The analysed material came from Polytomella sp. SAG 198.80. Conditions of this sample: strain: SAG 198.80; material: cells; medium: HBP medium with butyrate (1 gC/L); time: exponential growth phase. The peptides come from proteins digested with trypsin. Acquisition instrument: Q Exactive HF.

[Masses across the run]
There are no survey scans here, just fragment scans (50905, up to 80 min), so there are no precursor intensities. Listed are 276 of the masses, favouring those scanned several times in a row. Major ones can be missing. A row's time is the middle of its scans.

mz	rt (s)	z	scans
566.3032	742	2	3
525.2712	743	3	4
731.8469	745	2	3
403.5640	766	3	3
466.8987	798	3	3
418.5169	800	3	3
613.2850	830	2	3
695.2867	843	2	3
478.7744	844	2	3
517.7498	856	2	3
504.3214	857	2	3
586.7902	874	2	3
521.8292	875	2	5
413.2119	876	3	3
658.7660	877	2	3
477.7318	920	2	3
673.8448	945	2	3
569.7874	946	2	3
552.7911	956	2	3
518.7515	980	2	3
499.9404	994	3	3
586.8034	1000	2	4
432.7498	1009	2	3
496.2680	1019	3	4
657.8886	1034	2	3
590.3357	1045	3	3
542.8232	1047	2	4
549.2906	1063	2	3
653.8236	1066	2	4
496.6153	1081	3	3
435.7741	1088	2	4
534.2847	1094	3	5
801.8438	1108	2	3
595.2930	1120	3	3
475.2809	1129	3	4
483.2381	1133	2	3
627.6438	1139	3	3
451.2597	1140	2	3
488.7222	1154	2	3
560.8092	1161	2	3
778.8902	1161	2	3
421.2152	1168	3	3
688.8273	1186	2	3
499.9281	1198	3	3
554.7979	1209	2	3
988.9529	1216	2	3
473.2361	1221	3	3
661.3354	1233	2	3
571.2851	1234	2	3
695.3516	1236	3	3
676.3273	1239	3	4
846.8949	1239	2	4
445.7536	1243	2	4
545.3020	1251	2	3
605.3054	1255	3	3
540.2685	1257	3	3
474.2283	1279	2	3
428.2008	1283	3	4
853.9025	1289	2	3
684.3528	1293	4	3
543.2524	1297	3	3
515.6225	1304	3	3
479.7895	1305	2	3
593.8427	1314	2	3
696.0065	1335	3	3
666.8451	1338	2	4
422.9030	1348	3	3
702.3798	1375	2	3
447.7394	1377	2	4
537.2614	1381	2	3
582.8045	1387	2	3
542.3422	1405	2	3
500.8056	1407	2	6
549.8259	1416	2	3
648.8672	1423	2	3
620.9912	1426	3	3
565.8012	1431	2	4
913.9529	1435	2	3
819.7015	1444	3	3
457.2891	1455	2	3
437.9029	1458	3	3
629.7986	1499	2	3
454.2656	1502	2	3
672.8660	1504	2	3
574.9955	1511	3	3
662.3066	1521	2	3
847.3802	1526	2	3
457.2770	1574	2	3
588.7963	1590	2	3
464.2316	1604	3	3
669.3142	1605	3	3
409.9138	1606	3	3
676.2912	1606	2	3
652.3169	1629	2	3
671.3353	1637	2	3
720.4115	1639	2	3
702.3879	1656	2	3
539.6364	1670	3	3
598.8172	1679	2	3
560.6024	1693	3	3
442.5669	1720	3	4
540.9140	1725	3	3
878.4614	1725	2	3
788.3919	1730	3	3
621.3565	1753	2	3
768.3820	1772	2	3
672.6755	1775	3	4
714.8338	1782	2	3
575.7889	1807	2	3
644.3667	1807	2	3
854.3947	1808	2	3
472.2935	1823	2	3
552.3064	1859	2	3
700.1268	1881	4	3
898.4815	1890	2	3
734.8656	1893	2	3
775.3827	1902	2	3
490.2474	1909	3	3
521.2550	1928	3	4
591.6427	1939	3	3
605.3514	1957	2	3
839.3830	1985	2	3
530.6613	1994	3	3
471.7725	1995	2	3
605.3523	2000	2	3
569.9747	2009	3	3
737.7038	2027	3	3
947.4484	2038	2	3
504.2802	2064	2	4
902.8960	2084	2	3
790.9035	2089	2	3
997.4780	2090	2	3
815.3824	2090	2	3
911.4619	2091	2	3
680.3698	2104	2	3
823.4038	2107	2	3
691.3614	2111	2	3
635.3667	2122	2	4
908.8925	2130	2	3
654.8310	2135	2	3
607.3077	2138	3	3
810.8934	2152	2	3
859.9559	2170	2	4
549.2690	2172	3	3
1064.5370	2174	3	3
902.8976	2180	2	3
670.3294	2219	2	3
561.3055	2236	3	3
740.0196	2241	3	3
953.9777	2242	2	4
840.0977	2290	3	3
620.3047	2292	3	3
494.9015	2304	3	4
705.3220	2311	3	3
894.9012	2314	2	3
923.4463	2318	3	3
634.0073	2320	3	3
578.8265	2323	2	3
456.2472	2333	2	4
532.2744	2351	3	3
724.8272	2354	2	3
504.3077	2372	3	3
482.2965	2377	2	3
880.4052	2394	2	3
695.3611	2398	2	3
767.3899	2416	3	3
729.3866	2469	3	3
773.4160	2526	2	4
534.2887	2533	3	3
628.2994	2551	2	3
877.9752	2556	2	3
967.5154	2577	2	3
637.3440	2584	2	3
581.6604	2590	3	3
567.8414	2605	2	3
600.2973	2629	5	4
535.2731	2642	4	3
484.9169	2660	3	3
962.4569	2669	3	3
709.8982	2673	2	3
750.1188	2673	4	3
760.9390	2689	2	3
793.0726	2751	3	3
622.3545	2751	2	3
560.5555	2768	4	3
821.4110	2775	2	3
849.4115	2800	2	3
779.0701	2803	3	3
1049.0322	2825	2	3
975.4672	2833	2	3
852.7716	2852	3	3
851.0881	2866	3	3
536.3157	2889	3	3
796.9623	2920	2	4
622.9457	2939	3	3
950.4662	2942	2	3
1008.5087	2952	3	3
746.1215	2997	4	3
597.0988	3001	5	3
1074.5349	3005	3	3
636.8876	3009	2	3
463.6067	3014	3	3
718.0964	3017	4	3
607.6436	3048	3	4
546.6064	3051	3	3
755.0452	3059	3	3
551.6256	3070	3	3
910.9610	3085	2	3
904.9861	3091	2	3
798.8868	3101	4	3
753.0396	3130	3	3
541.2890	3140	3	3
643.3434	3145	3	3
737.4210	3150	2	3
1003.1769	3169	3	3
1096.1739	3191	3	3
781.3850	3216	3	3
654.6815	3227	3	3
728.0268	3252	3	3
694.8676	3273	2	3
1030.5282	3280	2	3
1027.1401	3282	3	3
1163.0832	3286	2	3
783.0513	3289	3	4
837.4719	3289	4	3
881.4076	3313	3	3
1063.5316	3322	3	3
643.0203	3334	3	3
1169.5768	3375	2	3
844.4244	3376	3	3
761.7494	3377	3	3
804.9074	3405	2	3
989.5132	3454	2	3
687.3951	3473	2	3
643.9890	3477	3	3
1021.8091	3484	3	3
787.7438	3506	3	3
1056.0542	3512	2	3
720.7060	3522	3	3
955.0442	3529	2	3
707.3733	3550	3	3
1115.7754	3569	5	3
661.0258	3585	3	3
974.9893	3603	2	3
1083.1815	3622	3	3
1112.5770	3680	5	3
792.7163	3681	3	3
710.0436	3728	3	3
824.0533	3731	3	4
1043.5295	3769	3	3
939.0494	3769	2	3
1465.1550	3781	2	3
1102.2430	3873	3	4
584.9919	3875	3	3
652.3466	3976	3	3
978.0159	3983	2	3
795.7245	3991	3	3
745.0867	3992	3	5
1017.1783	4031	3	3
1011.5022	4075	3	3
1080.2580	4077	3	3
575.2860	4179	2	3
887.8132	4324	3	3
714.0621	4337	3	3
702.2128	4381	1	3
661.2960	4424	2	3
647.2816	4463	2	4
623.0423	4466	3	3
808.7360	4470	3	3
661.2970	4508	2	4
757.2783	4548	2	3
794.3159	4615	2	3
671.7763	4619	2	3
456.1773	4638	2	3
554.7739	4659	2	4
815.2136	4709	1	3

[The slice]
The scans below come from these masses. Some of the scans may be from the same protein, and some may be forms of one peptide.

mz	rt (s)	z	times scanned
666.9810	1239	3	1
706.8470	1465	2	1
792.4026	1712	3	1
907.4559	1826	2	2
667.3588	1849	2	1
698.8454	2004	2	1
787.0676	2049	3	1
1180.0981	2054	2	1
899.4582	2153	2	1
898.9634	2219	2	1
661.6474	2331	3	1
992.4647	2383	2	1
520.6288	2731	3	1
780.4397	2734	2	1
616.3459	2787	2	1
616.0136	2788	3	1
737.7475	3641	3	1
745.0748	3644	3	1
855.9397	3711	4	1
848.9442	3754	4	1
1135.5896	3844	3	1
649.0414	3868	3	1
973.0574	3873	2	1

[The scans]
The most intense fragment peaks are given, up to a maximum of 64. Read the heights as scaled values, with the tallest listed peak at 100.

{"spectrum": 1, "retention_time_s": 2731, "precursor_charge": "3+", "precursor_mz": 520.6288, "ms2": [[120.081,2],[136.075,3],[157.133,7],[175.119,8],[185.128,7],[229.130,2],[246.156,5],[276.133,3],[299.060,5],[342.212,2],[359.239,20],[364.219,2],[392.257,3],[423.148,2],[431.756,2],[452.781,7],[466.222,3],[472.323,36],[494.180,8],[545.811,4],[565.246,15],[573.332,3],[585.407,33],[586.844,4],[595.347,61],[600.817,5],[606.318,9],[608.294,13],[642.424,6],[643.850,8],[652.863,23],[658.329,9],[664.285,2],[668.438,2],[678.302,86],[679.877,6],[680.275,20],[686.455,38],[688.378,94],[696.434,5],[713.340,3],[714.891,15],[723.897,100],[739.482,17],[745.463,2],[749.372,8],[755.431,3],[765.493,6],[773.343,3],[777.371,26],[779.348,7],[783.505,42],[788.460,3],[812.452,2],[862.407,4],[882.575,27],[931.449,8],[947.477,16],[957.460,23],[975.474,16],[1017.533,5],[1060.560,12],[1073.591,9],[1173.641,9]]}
Explained peaks: 175.119 -> y1, 246.156 -> y2, 359.239 -> y3, 472.323 -> y4, 585.407 -> y5, 686.455 -> y6, 783.505 -> y7, 392.257 -> y7(2+), 882.575 -> y8, 545.811 -> y10(2+), 595.347 -> y11(2+), 652.863 -> y12(2+), 688.378 -> y13(2+), 723.897 -> y14(2+), 185.128 -> b2, 678.302 -> b7, 777.371 -> b8, 975.474 -> b10, 229.130 -> y2-NH3, 342.212 -> y3-NH3, 668.438 -> y6-H2O, 765.493 -> y7-H2O, 1073.591 -> y10-NH3, 643.850 -> y12-H2O(2+), 714.891 -> y14-H2O(2+), 957.460 -> b10-H2O, 157.133 -> a2, 947.477 -> a10, 423.148 -> internal-DVAD(+21.98)
Candidate: LAADVADVPTLIIAR with a sodium ion in place of a proton (+21.982 Da) (unlocalised)
Assignment confidence: 0.90
Runners-up: nothing close

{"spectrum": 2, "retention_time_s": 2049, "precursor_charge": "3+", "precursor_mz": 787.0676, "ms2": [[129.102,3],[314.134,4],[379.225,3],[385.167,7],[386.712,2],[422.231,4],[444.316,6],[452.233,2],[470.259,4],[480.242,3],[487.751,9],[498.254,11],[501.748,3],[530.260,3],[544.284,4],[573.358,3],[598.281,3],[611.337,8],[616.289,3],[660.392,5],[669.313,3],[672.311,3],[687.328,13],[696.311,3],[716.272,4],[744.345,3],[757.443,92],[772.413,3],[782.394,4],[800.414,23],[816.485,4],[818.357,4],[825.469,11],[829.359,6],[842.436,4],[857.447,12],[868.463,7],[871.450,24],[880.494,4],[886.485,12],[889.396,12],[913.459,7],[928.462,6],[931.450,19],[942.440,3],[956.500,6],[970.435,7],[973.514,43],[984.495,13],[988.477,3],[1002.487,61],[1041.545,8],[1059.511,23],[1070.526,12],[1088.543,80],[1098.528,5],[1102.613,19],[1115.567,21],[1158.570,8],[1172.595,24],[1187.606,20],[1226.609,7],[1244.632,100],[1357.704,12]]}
Explained peaks: 444.316 -> y4, 573.358 -> y5, 660.392 -> y6, 757.443 -> y7, 379.225 -> y7(2+), 886.485 -> y8, 973.514 -> y9, 1088.543 -> y10, 1187.606 -> y11, 1244.632 -> y12, 1357.704 -> y13, 616.289 -> b5, 687.328 -> b6, 800.414 -> b7, 931.450 -> b8, 1002.487 -> b9, 501.748 -> b9(2+), 1115.567 -> b10, 1172.595 -> b11, 129.102 -> y1-H2O, 1070.526 -> y10-H2O, 1226.609 -> y12-H2O, 928.462 -> y18-NH3(2+), 598.281 -> b5-H2O, 669.313 -> b6-H2O, 782.394 -> b7-H2O, 1098.528 -> b21-NH3(2+), 772.413 -> a7, 314.134 -> internal-SEP, 385.167 -> internal-PSEA, 498.254 -> internal-PSEAL, 611.337 -> internal-PSEALL
Candidate: KDDKEAIMAIGVDSEPSEALLK
Assignment confidence: 0.90
Runners-up: nothing close

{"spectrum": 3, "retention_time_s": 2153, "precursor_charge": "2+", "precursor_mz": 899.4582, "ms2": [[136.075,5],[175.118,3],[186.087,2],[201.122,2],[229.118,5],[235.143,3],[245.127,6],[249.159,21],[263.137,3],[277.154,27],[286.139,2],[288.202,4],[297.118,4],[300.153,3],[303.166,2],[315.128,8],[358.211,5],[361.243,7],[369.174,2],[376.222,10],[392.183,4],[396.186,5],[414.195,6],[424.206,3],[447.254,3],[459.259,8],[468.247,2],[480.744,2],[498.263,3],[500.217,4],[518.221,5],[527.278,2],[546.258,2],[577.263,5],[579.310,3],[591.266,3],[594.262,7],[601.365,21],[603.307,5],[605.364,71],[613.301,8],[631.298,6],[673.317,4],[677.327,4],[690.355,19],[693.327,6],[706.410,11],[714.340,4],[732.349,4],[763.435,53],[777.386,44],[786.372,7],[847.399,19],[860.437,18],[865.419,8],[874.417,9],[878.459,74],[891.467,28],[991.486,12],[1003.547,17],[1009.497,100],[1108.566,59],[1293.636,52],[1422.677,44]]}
Explained peaks: 361.243 -> y3, 605.364 -> y5, 706.410 -> y6, 763.435 -> y7, 878.459 -> y8, 1009.497 -> y9, 1108.566 -> y10, 1293.636 -> y12, 1422.677 -> y13, 277.154 -> b2, 376.222 -> b3, 991.486 -> y9-H2O, 358.211 -> b3-H2O, 673.317 -> b6-NH3, 249.159 -> a2, 186.087 -> internal-GQ, 201.122 -> internal-VE-CO, 229.118 -> internal-VE, 235.143 -> internal-YV-CO, 245.127 -> internal-PF, 263.137 -> internal-YV, 286.139 -> internal-VEG, 297.118 -> internal-EGQ-H2O, 315.128 -> internal-EGQ, 392.183 -> internal-YVE, 414.195 -> internal-VEGQ, 459.259 -> internal-TPFI, 136.075 -> imm Y
Candidate: IYVEGQVMN(+0.98)GTPFITK
Assignment confidence: 0.99
Runners-up: nothing close

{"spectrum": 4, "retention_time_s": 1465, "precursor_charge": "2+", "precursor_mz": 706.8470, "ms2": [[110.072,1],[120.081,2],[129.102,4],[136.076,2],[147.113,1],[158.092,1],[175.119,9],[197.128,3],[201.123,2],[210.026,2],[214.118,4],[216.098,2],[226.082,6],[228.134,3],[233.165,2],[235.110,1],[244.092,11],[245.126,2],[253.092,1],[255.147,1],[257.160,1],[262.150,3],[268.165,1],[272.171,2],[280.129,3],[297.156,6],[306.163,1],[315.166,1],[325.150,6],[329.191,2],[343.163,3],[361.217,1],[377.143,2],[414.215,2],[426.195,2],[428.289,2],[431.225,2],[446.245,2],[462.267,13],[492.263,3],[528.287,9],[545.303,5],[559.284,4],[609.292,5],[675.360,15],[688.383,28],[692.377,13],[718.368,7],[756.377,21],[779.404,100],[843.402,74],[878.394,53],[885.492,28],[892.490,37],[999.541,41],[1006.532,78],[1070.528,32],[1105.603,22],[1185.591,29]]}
Explained peaks: 175.119 -> y1, 262.150 -> y2, 361.217 -> y3, 462.267 -> y4, 756.377 -> y6, 843.402 -> y7, 1070.528 -> y9, 244.092 -> b2, 343.163 -> b3, 158.092 -> y1-NH3, 245.126 -> y2-NH3, 545.303 -> y5-CH4SO, 692.377 -> y6-CH4SO, 779.404 -> y7-CH4SO, 892.490 -> y8-CH4SO, 1006.532 -> y9-CH4SO, 1105.603 -> y10-CH4SO, 226.082 -> b2-H2O, 325.150 -> b3-H2O, 216.098 -> a2, 315.166 -> a3, 120.081 -> imm F
Candidate: ENVNISFM(+15.99)TVSR
Assignment confidence: 0.99
Runners-up: nothing close

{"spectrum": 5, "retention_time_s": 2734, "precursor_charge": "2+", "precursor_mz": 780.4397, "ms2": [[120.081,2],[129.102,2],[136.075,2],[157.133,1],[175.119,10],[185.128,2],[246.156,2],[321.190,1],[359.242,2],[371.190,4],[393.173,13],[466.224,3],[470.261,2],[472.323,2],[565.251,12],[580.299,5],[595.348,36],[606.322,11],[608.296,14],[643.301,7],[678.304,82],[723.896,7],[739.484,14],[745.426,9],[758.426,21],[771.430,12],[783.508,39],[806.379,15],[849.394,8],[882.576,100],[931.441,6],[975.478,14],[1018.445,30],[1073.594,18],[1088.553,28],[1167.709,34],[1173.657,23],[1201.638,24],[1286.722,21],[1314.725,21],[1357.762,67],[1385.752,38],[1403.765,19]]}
The same neutral mass as scan 1, in a different charge state and at about the same time. The peaks in common include that scan's y1, y2, y3, y4, y7, y8, y11(2+) and y14(2+).
Explained peaks: 175.119 -> y1, 246.156 -> y2, 359.242 -> y3, 472.323 -> y4, 783.508 -> y7, 882.576 -> y8, 595.348 -> y11(2+), 723.896 -> y14(2+), 185.128 -> b2, 371.190 -> b4, 470.261 -> b5, 678.304 -> b7, 975.478 -> b10, 1088.553 -> b11, 1201.638 -> b12, 1314.725 -> b13, 1385.752 -> b14, 1073.594 -> y10-NH3, 1286.722 -> y12-H2O, 1357.762 -> y13-H2O, 157.133 -> a2, 771.430 -> parent-H2O(2+)
Candidate: LAADVADVPTLIIAR, carrying a sodium ion in place of a proton (+21.982 Da) at an undetermined site
Assignment confidence: 0.90
Runners-up: nothing close

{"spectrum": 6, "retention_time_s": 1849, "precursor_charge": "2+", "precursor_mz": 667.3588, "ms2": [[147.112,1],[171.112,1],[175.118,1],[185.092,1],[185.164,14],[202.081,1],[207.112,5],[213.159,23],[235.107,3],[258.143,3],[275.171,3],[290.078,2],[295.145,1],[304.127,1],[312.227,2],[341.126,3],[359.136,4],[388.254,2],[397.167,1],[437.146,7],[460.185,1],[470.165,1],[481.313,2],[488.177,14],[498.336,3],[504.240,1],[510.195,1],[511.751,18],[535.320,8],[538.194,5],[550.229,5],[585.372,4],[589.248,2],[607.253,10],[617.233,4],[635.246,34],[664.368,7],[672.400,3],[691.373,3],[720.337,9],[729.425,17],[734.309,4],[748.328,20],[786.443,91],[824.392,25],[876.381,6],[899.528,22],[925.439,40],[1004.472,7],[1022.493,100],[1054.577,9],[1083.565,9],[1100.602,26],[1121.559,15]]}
Explained peaks: 147.112 -> y1, 275.171 -> y2, 388.254 -> y3, 535.320 -> y4, 664.368 -> y5, 824.392 -> y6, 925.439 -> y7, 1022.493 -> y8, 511.751 -> y8(2+), 1121.559 -> y9, 213.159 -> b2, 312.227 -> b3, 258.143 -> y2-NH3, 1004.472 -> y8-H2O, 185.164 -> a2, 290.078 -> internal-C(+57.02)E, 341.126 -> internal-PTC(+57.02)-H2O, 359.136 -> internal-PTC(+57.02), 437.146 -> internal-C(+57.02)EF, 488.177 -> internal-PTC(+57.02)E, 538.194 -> internal-TC(+57.02)EF, 550.229 -> internal-C(+57.02)EFI, 635.246 -> internal-PTC(+57.02)EF, 748.328 -> internal-PTC(+57.02)EFI
Candidate: VLVPTC(+57.02)EFIQK
Assignment confidence: 0.99
Runners-up: nothing close

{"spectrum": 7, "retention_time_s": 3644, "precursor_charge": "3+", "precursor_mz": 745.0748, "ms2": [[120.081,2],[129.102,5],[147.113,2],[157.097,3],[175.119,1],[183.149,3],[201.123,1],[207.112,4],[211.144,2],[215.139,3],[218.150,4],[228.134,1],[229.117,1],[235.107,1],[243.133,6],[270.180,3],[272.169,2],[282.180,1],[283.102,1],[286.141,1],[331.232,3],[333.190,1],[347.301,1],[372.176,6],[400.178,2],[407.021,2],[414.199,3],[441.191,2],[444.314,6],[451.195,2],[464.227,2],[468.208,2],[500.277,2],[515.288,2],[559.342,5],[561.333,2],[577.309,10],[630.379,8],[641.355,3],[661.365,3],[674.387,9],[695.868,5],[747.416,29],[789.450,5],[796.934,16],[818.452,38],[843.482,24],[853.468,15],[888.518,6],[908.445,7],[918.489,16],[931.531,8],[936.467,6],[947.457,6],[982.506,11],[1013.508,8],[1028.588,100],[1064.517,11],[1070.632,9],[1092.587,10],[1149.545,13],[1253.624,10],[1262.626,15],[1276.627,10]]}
Explained peaks: -
Candidate: no reliable match

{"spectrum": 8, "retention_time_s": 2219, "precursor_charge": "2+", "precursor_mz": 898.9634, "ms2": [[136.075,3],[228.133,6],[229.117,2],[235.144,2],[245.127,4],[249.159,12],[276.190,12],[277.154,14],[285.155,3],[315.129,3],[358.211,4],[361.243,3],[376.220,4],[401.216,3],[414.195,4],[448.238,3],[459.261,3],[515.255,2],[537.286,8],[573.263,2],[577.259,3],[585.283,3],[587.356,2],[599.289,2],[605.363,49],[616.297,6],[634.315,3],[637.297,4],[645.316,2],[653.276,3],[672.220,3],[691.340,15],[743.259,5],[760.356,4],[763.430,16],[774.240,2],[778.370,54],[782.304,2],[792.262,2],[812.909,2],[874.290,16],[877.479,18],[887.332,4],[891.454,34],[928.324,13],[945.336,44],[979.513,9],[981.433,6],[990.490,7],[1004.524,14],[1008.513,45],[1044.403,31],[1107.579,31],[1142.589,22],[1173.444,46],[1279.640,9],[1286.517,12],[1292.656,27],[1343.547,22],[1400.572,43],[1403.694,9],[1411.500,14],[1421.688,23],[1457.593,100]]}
Relative to scan 3, the neutral mass is about 0.99 Da lighter. Shared peaks include scan 3's b2, b3, y3, y5 and y7. Moved by the same mass: scan 3's y8 to 877.479, y9 to 1008.513, y10 to 1107.579, y12 to 1292.656, y13 to 1421.688.
Explained peaks: 361.243 -> y3, 605.363 -> y5, 763.430 -> y7, 877.479 -> y8, 1008.513 -> y9, 1107.579 -> y10, 1292.656 -> y12, 1421.688 -> y13, 277.154 -> b2, 376.220 -> b3, 587.356 -> y5-H2O, 990.490 -> y9-H2O, 1403.694 -> y13-H2O, 358.211 -> b3-H2O, 249.159 -> a2, 285.155 -> internal-GQV, 315.129 -> internal-EGQ, 414.195 -> internal-VEGQ, 459.261 -> internal-TPFI, 136.075 -> imm Y
Candidate: IYVEGQVMNGTPFITK
Assignment confidence: 0.99
Runners-up: nothing close

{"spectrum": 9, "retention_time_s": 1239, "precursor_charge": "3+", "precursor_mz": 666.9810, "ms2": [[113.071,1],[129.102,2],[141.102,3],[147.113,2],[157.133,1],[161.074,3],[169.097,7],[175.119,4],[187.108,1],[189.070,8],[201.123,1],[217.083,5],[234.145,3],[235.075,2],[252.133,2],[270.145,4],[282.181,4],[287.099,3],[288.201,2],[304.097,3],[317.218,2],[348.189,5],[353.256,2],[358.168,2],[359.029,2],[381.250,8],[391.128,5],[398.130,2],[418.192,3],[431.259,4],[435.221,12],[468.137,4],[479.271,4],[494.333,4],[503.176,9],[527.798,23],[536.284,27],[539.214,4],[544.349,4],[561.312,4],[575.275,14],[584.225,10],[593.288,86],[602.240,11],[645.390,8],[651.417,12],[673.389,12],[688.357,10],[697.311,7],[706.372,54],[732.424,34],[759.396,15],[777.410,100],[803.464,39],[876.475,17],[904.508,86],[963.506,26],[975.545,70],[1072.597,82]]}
Explained peaks: 147.113 -> y1, 234.145 -> y2, 348.189 -> y3, 435.221 -> y4, 593.288 -> y6, 706.372 -> y7, 777.410 -> y8, 876.475 -> y9, 963.506 -> y10, 217.083 -> b2, 503.176 -> b5, 602.240 -> b6, 129.102 -> y1-H2O, 418.192 -> y4-NH3, 575.275 -> y6-H2O, 688.357 -> y7-H2O, 759.396 -> y8-H2O, 584.225 -> b6-H2O, 697.311 -> b7-H2O, 169.097 -> internal-SV-H2O, 187.108 -> internal-SV, 201.123 -> internal-LS, 235.075 -> internal-SM(+15.99), 287.099 -> internal-GND
Candidate: SEGNDVLSSM(+15.99)SVALGTSNSK
Assignment confidence: 0.99
Runners-up: nothing close
Probably co-isolated: GMAPATASTLNGLK (2+, m/z 666.35): 189.070 -> b2, 317.218 -> y3, 431.259 -> y4, 544.349 -> y5, 645.390 -> y6, 732.424 -> y7, 803.464 -> y8, 904.508 -> y9, 975.545 -> y10, 1072.597 -> y11

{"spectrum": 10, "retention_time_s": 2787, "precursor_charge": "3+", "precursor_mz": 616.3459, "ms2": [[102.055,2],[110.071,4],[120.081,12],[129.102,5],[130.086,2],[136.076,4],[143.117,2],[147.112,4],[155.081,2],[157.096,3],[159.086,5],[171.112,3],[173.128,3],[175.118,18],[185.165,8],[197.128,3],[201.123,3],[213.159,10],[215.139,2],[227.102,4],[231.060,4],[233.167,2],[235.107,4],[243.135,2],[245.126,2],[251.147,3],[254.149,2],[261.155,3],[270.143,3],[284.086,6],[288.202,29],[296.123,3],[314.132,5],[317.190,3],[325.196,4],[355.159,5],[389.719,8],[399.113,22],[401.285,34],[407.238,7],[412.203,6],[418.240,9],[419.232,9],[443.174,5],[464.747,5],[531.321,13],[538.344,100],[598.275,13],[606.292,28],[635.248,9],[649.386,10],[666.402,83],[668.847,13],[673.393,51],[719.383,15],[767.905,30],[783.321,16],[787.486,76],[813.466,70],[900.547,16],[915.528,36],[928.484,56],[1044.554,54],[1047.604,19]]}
Explained peaks: 175.118 -> y1, 317.190 -> y3, 418.240 -> y4, 531.321 -> y5, 787.486 -> y7, 900.547 -> y8, 668.847 -> y11(2+), 719.383 -> y12(2+), 767.905 -> y13(2+), 213.159 -> b2, 185.165 -> a2, 635.248 -> internal-PTC(+57.02)EF, 102.055 -> imm E, 120.081 -> imm F
Candidate: VLVPTC(+57.02)EFIQKLTAAR as its M+1 isotope
Assignment confidence: 0.99
Runners-up: nothing close

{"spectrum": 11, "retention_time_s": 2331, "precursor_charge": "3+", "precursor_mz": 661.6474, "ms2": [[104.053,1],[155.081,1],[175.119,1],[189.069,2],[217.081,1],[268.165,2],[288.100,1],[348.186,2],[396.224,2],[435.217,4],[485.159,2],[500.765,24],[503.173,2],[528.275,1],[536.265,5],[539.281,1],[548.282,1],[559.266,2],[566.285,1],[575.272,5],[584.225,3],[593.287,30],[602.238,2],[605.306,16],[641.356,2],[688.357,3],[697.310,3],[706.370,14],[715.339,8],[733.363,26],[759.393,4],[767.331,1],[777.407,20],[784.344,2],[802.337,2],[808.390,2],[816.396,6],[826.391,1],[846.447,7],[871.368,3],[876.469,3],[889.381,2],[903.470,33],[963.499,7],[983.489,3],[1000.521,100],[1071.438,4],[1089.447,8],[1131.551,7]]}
Against scan 9, the neutral mass is about 16.00 Da lighter. The peaks in common include scan 9's b6, y3, y4, y6, y7, y8, y9 and y10.
Explained peaks: 348.186 -> y3, 435.217 -> y4, 536.265 -> y5, 593.287 -> y6, 706.370 -> y7, 777.407 -> y8, 876.469 -> y9, 963.499 -> y10, 217.081 -> b2, 503.173 -> b5, 602.238 -> b6, 889.381 -> b9, 575.272 -> y6-H2O, 688.357 -> y7-H2O, 759.393 -> y8-H2O, 485.159 -> b5-H2O, 584.225 -> b6-H2O, 697.310 -> b7-H2O, 784.344 -> b8-H2O, 871.368 -> b9-H2O, 1089.447 -> b11-H2O, 104.053 -> imm M
Candidate: SEGNDVLSSMSVALGTSNSK
Assignment confidence: 0.99
Runners-up: nothing close

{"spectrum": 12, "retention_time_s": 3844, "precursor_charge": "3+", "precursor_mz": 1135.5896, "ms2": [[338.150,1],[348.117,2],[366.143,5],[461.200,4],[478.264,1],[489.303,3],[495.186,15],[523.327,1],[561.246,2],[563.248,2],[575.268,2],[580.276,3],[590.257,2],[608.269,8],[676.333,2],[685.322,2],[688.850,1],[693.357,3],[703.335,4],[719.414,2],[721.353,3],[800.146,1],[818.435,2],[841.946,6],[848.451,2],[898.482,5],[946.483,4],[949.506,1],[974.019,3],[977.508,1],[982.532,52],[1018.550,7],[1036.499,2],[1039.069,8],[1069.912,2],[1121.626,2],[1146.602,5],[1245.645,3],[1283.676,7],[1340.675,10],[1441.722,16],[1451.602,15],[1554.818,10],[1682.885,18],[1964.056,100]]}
Explained peaks: 489.303 -> y5, 719.414 -> y7, 848.451 -> y8, 1018.550 -> y10, 1146.602 -> y11, 1283.676 -> y12, 1340.675 -> y13, 1554.818 -> y15, 1682.885 -> y17, 841.946 -> y17(2+), 898.482 -> y18(2+), 982.532 -> y20(2+), 1039.069 -> y21(2+), 366.143 -> b2, 495.186 -> b3, 608.269 -> b4, 721.353 -> b5, 1441.722 -> b11, 1964.056 -> b17, 974.019 -> y20-NH3(2+), 590.257 -> b4-H2O, 703.335 -> b5-H2O, 338.150 -> a2, 580.276 -> a4, 693.357 -> a5, 348.117 -> internal-W(+31.99)E, 461.200 -> internal-W(+31.99)EL
Candidate: FW(+31.99)ELLQTNTYIPALGALTGHQAVEMVTAGLK
Assignment confidence: 0.90
Runners-up: nothing close

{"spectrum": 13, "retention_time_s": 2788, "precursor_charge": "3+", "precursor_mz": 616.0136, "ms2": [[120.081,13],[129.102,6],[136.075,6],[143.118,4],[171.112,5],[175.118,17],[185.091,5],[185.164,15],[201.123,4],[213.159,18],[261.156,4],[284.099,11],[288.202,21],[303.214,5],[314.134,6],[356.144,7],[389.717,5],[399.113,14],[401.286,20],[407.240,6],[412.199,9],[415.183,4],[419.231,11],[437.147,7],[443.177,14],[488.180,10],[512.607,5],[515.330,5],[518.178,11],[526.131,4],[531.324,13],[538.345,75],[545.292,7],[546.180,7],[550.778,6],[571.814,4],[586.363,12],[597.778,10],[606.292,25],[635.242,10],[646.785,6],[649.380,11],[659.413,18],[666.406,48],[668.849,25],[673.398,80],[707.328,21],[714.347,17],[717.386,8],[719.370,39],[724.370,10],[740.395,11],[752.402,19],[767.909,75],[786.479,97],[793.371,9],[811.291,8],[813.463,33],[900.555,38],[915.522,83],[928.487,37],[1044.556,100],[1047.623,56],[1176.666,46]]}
Against scan 6, this peptide measures about 512.32 Da heavier. Shared peaks include that scan's b2. Shifted by that mass, divided by the ion's charge: scan 6's y1 to 659.413 (y6 here), y3 to 900.555 (y8 here), y4 to 1047.623 (y9 here), y5 to 1176.666 (y10 here), y8(2+) to 767.909 (y13(2+) here).
Explained peaks: 175.118 -> y1, 531.324 -> y5, 659.413 -> y6, 900.555 -> y8, 1047.623 -> y9, 1176.666 -> y10, 668.849 -> y11(2+), 719.370 -> y12(2+), 767.909 -> y13(2+), 545.292 -> y14(3+), 213.159 -> b2, 185.164 -> a2, 437.147 -> internal-C(+57.02)EF, 488.180 -> internal-PTC(+57.02)E, 635.242 -> internal-PTC(+57.02)EF, 120.081 -> imm F
Candidate: VLVPTC(+57.02)EFIQKLTAAR
Assignment confidence: 0.99
Runners-up: nothing close

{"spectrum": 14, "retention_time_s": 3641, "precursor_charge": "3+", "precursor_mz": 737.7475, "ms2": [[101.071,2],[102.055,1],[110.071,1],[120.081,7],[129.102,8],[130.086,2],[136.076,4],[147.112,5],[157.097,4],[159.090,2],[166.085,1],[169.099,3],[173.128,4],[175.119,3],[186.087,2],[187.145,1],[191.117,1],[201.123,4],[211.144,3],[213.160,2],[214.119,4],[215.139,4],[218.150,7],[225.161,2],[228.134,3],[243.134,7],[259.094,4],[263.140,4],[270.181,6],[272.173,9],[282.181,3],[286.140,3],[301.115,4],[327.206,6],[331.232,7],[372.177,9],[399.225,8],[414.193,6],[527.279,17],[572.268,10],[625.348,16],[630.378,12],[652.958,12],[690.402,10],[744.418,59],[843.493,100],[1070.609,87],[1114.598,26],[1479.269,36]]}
Explained peaks: 147.112 -> y1, 218.150 -> y2, 331.232 -> y3, 630.378 -> y6, 744.418 -> y7, 843.493 -> y8, 1070.609 -> y10, 157.097 -> b2, 270.181 -> b3, 399.225 -> b4, 130.086 -> y1-NH3, 201.123 -> y2-NH3, 129.102 -> a2, 186.087 -> internal-NA, 187.145 -> internal-IT-CO, 213.160 -> internal-VL, 214.119 -> internal-VN, 215.139 -> internal-IT, 228.134 -> internal-QV, 243.134 -> internal-LE, 259.094 -> internal-EE, 301.115 -> internal-NAD, 372.177 -> internal-LEE, 101.071 -> imm Q, 102.055 -> imm E
Candidate: GVLEEITTAQVNLVNADLLAK
Assignment confidence: 0.99
Runners-up: nothing close

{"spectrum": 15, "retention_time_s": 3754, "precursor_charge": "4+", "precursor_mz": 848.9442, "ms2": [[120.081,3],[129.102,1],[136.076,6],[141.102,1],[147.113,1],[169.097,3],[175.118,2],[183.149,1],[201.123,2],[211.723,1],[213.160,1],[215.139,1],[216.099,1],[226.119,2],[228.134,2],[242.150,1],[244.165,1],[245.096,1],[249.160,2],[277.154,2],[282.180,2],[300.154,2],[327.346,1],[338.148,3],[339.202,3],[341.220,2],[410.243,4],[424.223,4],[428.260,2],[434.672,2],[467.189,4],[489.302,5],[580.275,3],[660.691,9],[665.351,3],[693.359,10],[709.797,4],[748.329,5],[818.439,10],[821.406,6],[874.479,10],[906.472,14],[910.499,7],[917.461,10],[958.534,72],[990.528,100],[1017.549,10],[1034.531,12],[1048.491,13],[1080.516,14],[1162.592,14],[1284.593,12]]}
Explained peaks: 147.113 -> y1, 489.302 -> y5, 1162.592 -> y11, 906.472 -> y18(2+), 990.528 -> y20(2+), 660.691 -> y20(3+), 338.148 -> b2, 467.189 -> b3, 580.275 -> b4, 693.359 -> b5, 821.406 -> b6, 129.102 -> y1-H2O, 874.479 -> y18-CH4SO(2+), 958.534 -> y20-CH4SO(2+), 141.102 -> internal-PA-CO, 169.097 -> internal-PA, 201.123 -> internal-VT, 215.139 -> internal-LT, 216.099 -> internal-TN, 242.150 -> internal-LQ, 249.160 -> internal-YI-CO, 277.154 -> internal-YI, 282.180 -> internal-IPA, 300.154 -> internal-AVE, 339.202 -> internal-PALG, 120.081 -> imm F, 136.076 -> imm Y
Candidate: FW(+3.99)ELLQTNTYIPALGALTGHQAVEM(+15.99)VTAGLK
Assignment confidence: 0.40
Runners-up: another sequence or form (0.60)

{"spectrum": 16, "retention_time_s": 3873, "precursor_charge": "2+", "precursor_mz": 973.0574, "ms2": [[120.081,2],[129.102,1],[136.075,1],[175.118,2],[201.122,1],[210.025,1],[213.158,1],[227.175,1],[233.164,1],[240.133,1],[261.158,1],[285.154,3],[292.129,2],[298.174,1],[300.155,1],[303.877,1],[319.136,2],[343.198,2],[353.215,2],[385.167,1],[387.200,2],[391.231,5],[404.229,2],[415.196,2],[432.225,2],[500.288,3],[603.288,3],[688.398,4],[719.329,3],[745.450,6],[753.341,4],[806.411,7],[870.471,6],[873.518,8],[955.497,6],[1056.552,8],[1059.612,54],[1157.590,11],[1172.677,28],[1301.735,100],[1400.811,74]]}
Explained peaks: 175.118 -> y1, 745.450 -> y7, 873.518 -> y8, 1059.612 -> y10, 1172.677 -> y11, 1301.735 -> y12, 1400.811 -> y13, 285.154 -> b3, 432.225 -> b4, 415.196 -> b4-NH3, 404.229 -> a4, 201.122 -> internal-LS, 213.158 -> internal-LV, 227.175 -> internal-LL, 233.164 -> internal-FL-CO, 261.158 -> internal-FL, 319.136 -> internal-GNF, 120.081 -> imm F
Candidate: IGNFLVELSVQGSVLLTR
Assignment confidence: 0.99
Runners-up: nothing close

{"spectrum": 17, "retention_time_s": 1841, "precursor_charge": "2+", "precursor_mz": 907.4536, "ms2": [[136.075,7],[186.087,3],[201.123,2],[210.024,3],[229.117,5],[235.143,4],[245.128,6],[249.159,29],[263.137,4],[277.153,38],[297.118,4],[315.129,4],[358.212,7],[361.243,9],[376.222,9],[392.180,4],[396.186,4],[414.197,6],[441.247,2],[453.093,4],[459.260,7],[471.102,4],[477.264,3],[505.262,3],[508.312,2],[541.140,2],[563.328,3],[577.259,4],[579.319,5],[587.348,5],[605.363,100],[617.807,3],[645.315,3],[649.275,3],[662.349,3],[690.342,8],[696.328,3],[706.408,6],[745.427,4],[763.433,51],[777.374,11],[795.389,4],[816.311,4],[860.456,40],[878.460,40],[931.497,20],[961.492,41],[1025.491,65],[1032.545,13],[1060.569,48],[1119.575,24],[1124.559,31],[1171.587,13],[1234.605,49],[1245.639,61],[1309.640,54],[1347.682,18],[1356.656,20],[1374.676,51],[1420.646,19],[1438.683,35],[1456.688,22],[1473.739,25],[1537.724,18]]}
Relative to scan 3, this peptide measures about 15.99 Da heavier. Recurring here: scan 3's b2, b3, y3, y5, y6, y7 and y8. Shifted by that mass: that scan's y9 to 1025.491, y10 to 1124.559, y12 to 1309.640, y13 to 1438.683.
Explained peaks: 361.243 -> y3, 508.312 -> y4, 605.363 -> y5, 706.408 -> y6, 763.433 -> y7, 878.460 -> y8, 1025.491 -> y9, 1124.559 -> y10, 1309.640 -> y12, 1438.683 -> y13, 277.153 -> b2, 376.222 -> b3, 505.262 -> b4, 690.342 -> b6, 587.348 -> y5-H2O, 745.427 -> y7-H2O, 961.492 -> y9-CH4SO, 1060.569 -> y10-CH4SO, 1234.605 -> y11-H2O, 617.807 -> y11-H2O(2+), 1245.639 -> y12-CH4SO, 1374.676 -> y13-CH4SO, 358.212 -> b3-H2O, 249.159 -> a2, 662.349 -> a6, 186.087 -> internal-GQ, 201.123 -> internal-VE-CO, 229.117 -> internal-VE, 235.143 -> internal-YV-CO, 245.128 -> internal-PF, 263.137 -> internal-YV, 297.118 -> internal-EGQ-H2O, 315.129 -> internal-EGQ, 392.180 -> internal-YVE, 414.197 -> internal-VEGQ, 459.260 -> internal-TPFI, 136.075 -> imm Y
Candidate: IYVEGQVM(+15.99)N(+0.98)GTPFITK
Assignment confidence: 0.99
Runners-up: nothing close

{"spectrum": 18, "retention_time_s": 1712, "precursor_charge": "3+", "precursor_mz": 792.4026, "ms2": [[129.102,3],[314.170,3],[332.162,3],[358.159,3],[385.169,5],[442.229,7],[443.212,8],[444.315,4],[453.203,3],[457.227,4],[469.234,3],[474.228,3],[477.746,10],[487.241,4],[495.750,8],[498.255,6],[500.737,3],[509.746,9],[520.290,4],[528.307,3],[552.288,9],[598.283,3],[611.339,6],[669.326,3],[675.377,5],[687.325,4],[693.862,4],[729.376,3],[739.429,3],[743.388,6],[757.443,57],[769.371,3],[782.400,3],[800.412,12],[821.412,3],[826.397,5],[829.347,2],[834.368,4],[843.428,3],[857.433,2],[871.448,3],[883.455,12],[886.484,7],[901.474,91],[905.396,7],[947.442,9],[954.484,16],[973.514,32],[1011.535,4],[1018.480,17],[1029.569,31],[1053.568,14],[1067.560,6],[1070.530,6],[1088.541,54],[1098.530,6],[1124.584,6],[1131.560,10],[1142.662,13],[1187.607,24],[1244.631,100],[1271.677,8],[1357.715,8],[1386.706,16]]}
Compared with scan 2, the neutral mass is about 16.01 Da heavier. Shared peaks include scan 2's y4, y7, y8, y9, y10, y11, y12 and y13. Shifted by that mass, divided by the ion's charge: that scan's b8 to 947.442, b9 to 1018.480, b9(2+) to 509.746, b10 to 1131.560.
Explained peaks: 444.315 -> y4, 757.443 -> y7, 886.484 -> y8, 973.514 -> y9, 1088.541 -> y10, 1187.607 -> y11, 1244.631 -> y12, 1357.715 -> y13, 687.325 -> b6, 800.412 -> b7, 947.442 -> b8, 474.228 -> b8(2+), 1018.480 -> b9, 509.746 -> b9(2+), 1131.560 -> b10, 129.102 -> y1-H2O, 739.429 -> y7-H2O, 1070.530 -> y10-H2O, 871.448 -> y17-H2O(2+), 469.234 -> b4-H2O, 598.283 -> b5-H2O, 782.400 -> b7-H2O, 954.484 -> b9-CH4SO, 500.737 -> b9-H2O(2+), 1067.560 -> b10-CH4SO, 1124.584 -> b11-CH4SO, 332.162 -> internal-AIM(+15.99), 385.169 -> internal-PSEA, 498.255 -> internal-PSEAL, 611.339 -> internal-PSEALL
Candidate: KDDKEAIM(+15.99)AIGVDSEPSEALLK
Assignment confidence: 0.99
Runners-up: nothing close
Probably co-isolated: VVDELKPEFNLGPK (2+, m/z 792.93): 314.170 -> b3, 443.212 -> b4, 528.307 -> y5, 675.377 -> y6, 901.474 -> y8, 1029.569 -> y9

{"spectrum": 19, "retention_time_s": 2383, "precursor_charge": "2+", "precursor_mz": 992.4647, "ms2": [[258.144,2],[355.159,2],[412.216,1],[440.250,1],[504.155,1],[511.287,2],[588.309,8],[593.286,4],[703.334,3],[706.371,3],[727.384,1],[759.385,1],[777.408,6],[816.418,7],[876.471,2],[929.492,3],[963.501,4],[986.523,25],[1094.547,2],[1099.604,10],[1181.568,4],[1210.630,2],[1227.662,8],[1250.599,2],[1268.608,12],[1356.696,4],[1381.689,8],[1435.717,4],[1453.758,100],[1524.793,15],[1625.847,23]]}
Against scan 11, this peptide measures about 0.99 Da heavier. Recurring here: that scan's y6, y7, y8, y9 and y10. Moved by the same mass: scan 11's b5 to 504.155.
Explained peaks: 593.286 -> y6, 706.371 -> y7, 777.408 -> y8, 876.471 -> y9, 963.501 -> y10, 1094.547 -> y11, 1181.568 -> y12, 1268.608 -> y13, 1381.689 -> y14, 504.155 -> b5, 759.385 -> y8-H2O, 1250.599 -> y13-H2O
Candidate: SEGN(+0.98)DVLSSMSVALGTSNSK
Assignment confidence: 0.90
Runners-up: nothing close

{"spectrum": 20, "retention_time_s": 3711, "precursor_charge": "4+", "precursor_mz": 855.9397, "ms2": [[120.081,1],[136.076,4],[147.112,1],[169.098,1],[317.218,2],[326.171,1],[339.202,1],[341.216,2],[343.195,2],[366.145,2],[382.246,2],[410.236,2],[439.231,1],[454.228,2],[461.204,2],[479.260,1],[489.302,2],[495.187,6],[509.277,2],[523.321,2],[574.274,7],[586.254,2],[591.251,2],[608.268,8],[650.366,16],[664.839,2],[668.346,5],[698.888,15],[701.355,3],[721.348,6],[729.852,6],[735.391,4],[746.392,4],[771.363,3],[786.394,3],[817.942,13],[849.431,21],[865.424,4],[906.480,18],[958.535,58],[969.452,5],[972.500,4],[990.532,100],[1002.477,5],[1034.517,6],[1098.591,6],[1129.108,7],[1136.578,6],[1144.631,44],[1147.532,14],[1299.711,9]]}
Explained peaks: 147.112 -> y1, 317.218 -> y3, 489.302 -> y5, 906.480 -> y18(2+), 990.532 -> y20(2+), 366.145 -> b2, 495.187 -> b3, 608.268 -> b4, 721.348 -> b5, 509.277 -> y10-NH3(2+), 958.535 -> y20-CH4SO(2+), 1147.532 -> b9-H2O, 169.098 -> internal-PA, 339.202 -> internal-PALG, 343.195 -> internal-LQT, 410.236 -> internal-PALGA, 461.204 -> internal-W(+31.99)EL, 523.321 -> internal-PALGAL, 120.081 -> imm F, 136.076 -> imm Y
Candidate: FW(+31.99)ELLQTNTYIPALGALTGHQAVEM(+15.99)VTAGLK
Assignment confidence: 0.40
Runners-up: another sequence or form (0.60)

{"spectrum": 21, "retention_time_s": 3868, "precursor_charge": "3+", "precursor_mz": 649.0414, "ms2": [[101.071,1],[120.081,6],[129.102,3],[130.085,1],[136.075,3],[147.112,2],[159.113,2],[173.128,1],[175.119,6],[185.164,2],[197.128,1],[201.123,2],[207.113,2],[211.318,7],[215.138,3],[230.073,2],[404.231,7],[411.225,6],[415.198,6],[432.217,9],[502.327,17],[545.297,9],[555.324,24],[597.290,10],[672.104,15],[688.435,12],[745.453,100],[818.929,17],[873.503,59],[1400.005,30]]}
Same neutral mass as scan 16, at another charge and at about the same time. Recurring here: scan 16's b4, y1, y7 and y8.
Explained peaks: 175.119 -> y1, 502.327 -> y4, 688.435 -> y6, 745.453 -> y7, 873.503 -> y8, 432.217 -> b4, 545.297 -> b5, 415.198 -> b4-NH3, 215.138 -> internal-LT, 101.071 -> imm Q, 120.081 -> imm F
Candidate: IGNFLVELSVQGSVLLTR
Assignment confidence: 0.90
Runners-up: nothing close

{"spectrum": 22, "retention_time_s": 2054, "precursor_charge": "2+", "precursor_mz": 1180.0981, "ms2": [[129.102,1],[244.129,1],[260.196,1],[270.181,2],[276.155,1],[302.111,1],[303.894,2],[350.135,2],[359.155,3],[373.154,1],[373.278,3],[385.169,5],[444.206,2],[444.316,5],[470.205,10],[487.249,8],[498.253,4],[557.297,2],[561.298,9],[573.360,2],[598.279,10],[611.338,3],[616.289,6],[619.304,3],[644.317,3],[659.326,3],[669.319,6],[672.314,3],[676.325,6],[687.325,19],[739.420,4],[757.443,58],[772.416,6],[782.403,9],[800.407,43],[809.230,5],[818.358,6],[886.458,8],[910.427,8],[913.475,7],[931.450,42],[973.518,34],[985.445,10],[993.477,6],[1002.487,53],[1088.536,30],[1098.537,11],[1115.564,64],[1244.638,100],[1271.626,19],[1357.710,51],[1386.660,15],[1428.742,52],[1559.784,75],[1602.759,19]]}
Same neutral mass as scan 2, in a different charge state and at about the same time. The peaks in common include that scan's b10, y4, y5, y7, y9, y10, y12 and y13.
Explained peaks: 260.196 -> y2, 373.278 -> y3, 444.316 -> y4, 573.360 -> y5, 757.443 -> y7, 973.518 -> y9, 1088.536 -> y10, 1244.638 -> y12, 1357.710 -> y13, 1428.742 -> y14, 1559.784 -> y15, 244.129 -> b2, 359.155 -> b3, 487.249 -> b4, 616.289 -> b5, 687.325 -> b6, 800.407 -> b7, 931.450 -> b8, 1002.487 -> b9, 1115.564 -> b10, 1602.759 -> b15, 129.102 -> y1-H2O, 739.420 -> y7-H2O, 598.279 -> b5-H2O, 669.319 -> b6-H2O, 782.403 -> b7-H2O, 1098.537 -> b10-NH3, 985.445 -> b19-NH3(2+), 772.416 -> a7, 270.181 -> internal-IGV, 385.169 -> internal-PSEA, 444.206 -> internal-DKEA, 498.253 -> internal-PSEAL, 611.338 -> internal-PSEALL
Candidate: KDDKEAIMAIGVDSEPSEALLK
Assignment confidence: 0.90
Runners-up: nothing close

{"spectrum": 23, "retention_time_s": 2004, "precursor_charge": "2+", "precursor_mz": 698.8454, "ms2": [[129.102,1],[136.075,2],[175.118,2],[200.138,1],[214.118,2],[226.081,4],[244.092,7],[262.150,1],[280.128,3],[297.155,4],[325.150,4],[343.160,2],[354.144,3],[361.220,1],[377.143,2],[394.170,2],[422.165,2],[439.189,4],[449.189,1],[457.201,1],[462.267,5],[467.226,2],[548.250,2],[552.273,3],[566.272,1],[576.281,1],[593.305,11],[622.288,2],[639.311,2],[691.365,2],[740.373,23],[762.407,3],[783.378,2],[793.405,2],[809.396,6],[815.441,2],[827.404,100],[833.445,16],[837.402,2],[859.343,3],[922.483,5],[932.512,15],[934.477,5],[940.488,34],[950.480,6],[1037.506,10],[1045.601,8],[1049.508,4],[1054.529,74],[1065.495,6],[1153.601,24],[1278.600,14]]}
Against scan 4, the neutral mass is about 16.00 Da lighter. Recurring here: scan 4's b2, b3, y1, y2, y3 and y4. Shifted by that mass: scan 4's y6 to 740.373, y7 to 827.404, y9 to 1054.529.
Explained peaks: 175.118 -> y1, 262.150 -> y2, 361.220 -> y3, 462.267 -> y4, 593.305 -> y5, 740.373 -> y6, 827.404 -> y7, 940.488 -> y8, 1054.529 -> y9, 1153.601 -> y10, 244.092 -> b2, 343.160 -> b3, 457.201 -> b4, 576.281 -> y5-NH3, 809.396 -> y7-H2O, 922.483 -> y8-H2O, 1037.506 -> y9-NH3, 226.081 -> b2-H2O, 325.150 -> b3-H2O, 439.189 -> b4-H2O, 552.273 -> b5-H2O, 639.311 -> b6-H2O, 214.118 -> internal-NV
Candidate: ENVNISFMTVSR
Assignment confidence: 0.99
Runners-up: nothing close

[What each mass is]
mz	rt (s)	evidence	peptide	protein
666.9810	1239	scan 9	SEGNDVLSSM(+15.99)SVALGTSNSK	phosphoglycerate dehydrogenase (A6XGS4)
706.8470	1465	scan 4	ENVNISFM(+15.99)TVSR	phosphoglycerate dehydrogenase (A6XGS4)
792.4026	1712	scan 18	KDDKEAIM(+15.99)AIGVDSEPSEALLK	phosphoglycerate dehydrogenase (A6XGS4)
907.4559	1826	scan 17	IYVEGQVM(+15.99)N(+0.98)GTPFITK	phosphoglycerate dehydrogenase (A6XGS4)
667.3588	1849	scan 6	VLVPTC(+57.02)EFIQK	isocitrate lyase (A0A7S0UV70)
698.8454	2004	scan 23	ENVNISFMTVSR	phosphoglycerate dehydrogenase (A6XGS4)
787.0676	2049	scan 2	KDDKEAIMAIGVDSEPSEALLK	phosphoglycerate dehydrogenase (A6XGS4)
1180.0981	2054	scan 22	KDDKEAIMAIGVDSEPSEALLK	phosphoglycerate dehydrogenase (A6XGS4)
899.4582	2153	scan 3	IYVEGQVMN(+0.98)GTPFITK	phosphoglycerate dehydrogenase (A6XGS4)
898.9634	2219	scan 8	IYVEGQVMNGTPFITK	phosphoglycerate dehydrogenase (A6XGS4)
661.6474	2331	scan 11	SEGNDVLSSMSVALGTSNSK	phosphoglycerate dehydrogenase (A6XGS4)
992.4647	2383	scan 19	SEGN(+0.98)DVLSSMSVALGTSNSK	phosphoglycerate dehydrogenase (A6XGS4)
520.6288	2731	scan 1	LAADVADVPTLIIAR plus a sodium ion in place of a proton (+21.982 Da), site not determined	isocitrate lyase (A0A7S0UV70)
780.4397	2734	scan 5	LAADVADVPTLIIAR + a sodium ion in place of a proton (+21.982 Da) (site open)	isocitrate lyase (A0A7S0UV70)
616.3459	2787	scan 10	VLVPTC(+57.02)EFIQKLTAAR as its M+1 isotope	isocitrate lyase (A0A7S0UV70)
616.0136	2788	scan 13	VLVPTC(+57.02)EFIQKLTAAR	isocitrate lyase (A0A7S0UV70)
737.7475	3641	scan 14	GVLEEITTAQVNLVNADLLAK	phosphoglycerate dehydrogenase (A6XGS4)
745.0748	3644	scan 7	not assigned	-
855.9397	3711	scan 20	FW(+31.99)ELLQTNTYIPALGALTGHQAVEM(+15.99)VTAGLK (only a guess)	isocitrate lyase (A0A7S0UV70), if the peptide is right
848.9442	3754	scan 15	FW(+3.99)ELLQTNTYIPALGALTGHQAVEM(+15.99)VTAGLK (only a guess)	isocitrate lyase (A0A7S0UV70), if the peptide is right
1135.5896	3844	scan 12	FW(+31.99)ELLQTNTYIPALGALTGHQAVEMVTAGLK	isocitrate lyase (A0A7S0UV70)
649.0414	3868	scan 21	IGNFLVELSVQGSVLLTR	phosphoglycerate dehydrogenase (A6XGS4)
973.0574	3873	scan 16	IGNFLVELSVQGSVLLTR	phosphoglycerate dehydrogenase (A6XGS4)

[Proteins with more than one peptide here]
- Scans 1, 5, 6, 10, 12 and 13: 4 peptides of isocitrate lyase (PPAR00522_LOCUS6380, A0A7S0UV70, Polytomella parva). These scans cover residues 3-33 and 144-174 of its 174 residues. Scans 15 and 20 may belong here too.
- Scans 2, 3, 4, 8, 9, 11, 14, 16, 17, 18, 19, 21, 22 and 23: 6 peptides of phosphoglycerate dehydrogenase (A6XGS4, Polytomella parva). These scans cover residues 26-46, 59-78, 89-122 and 140-173 of its 191 residues.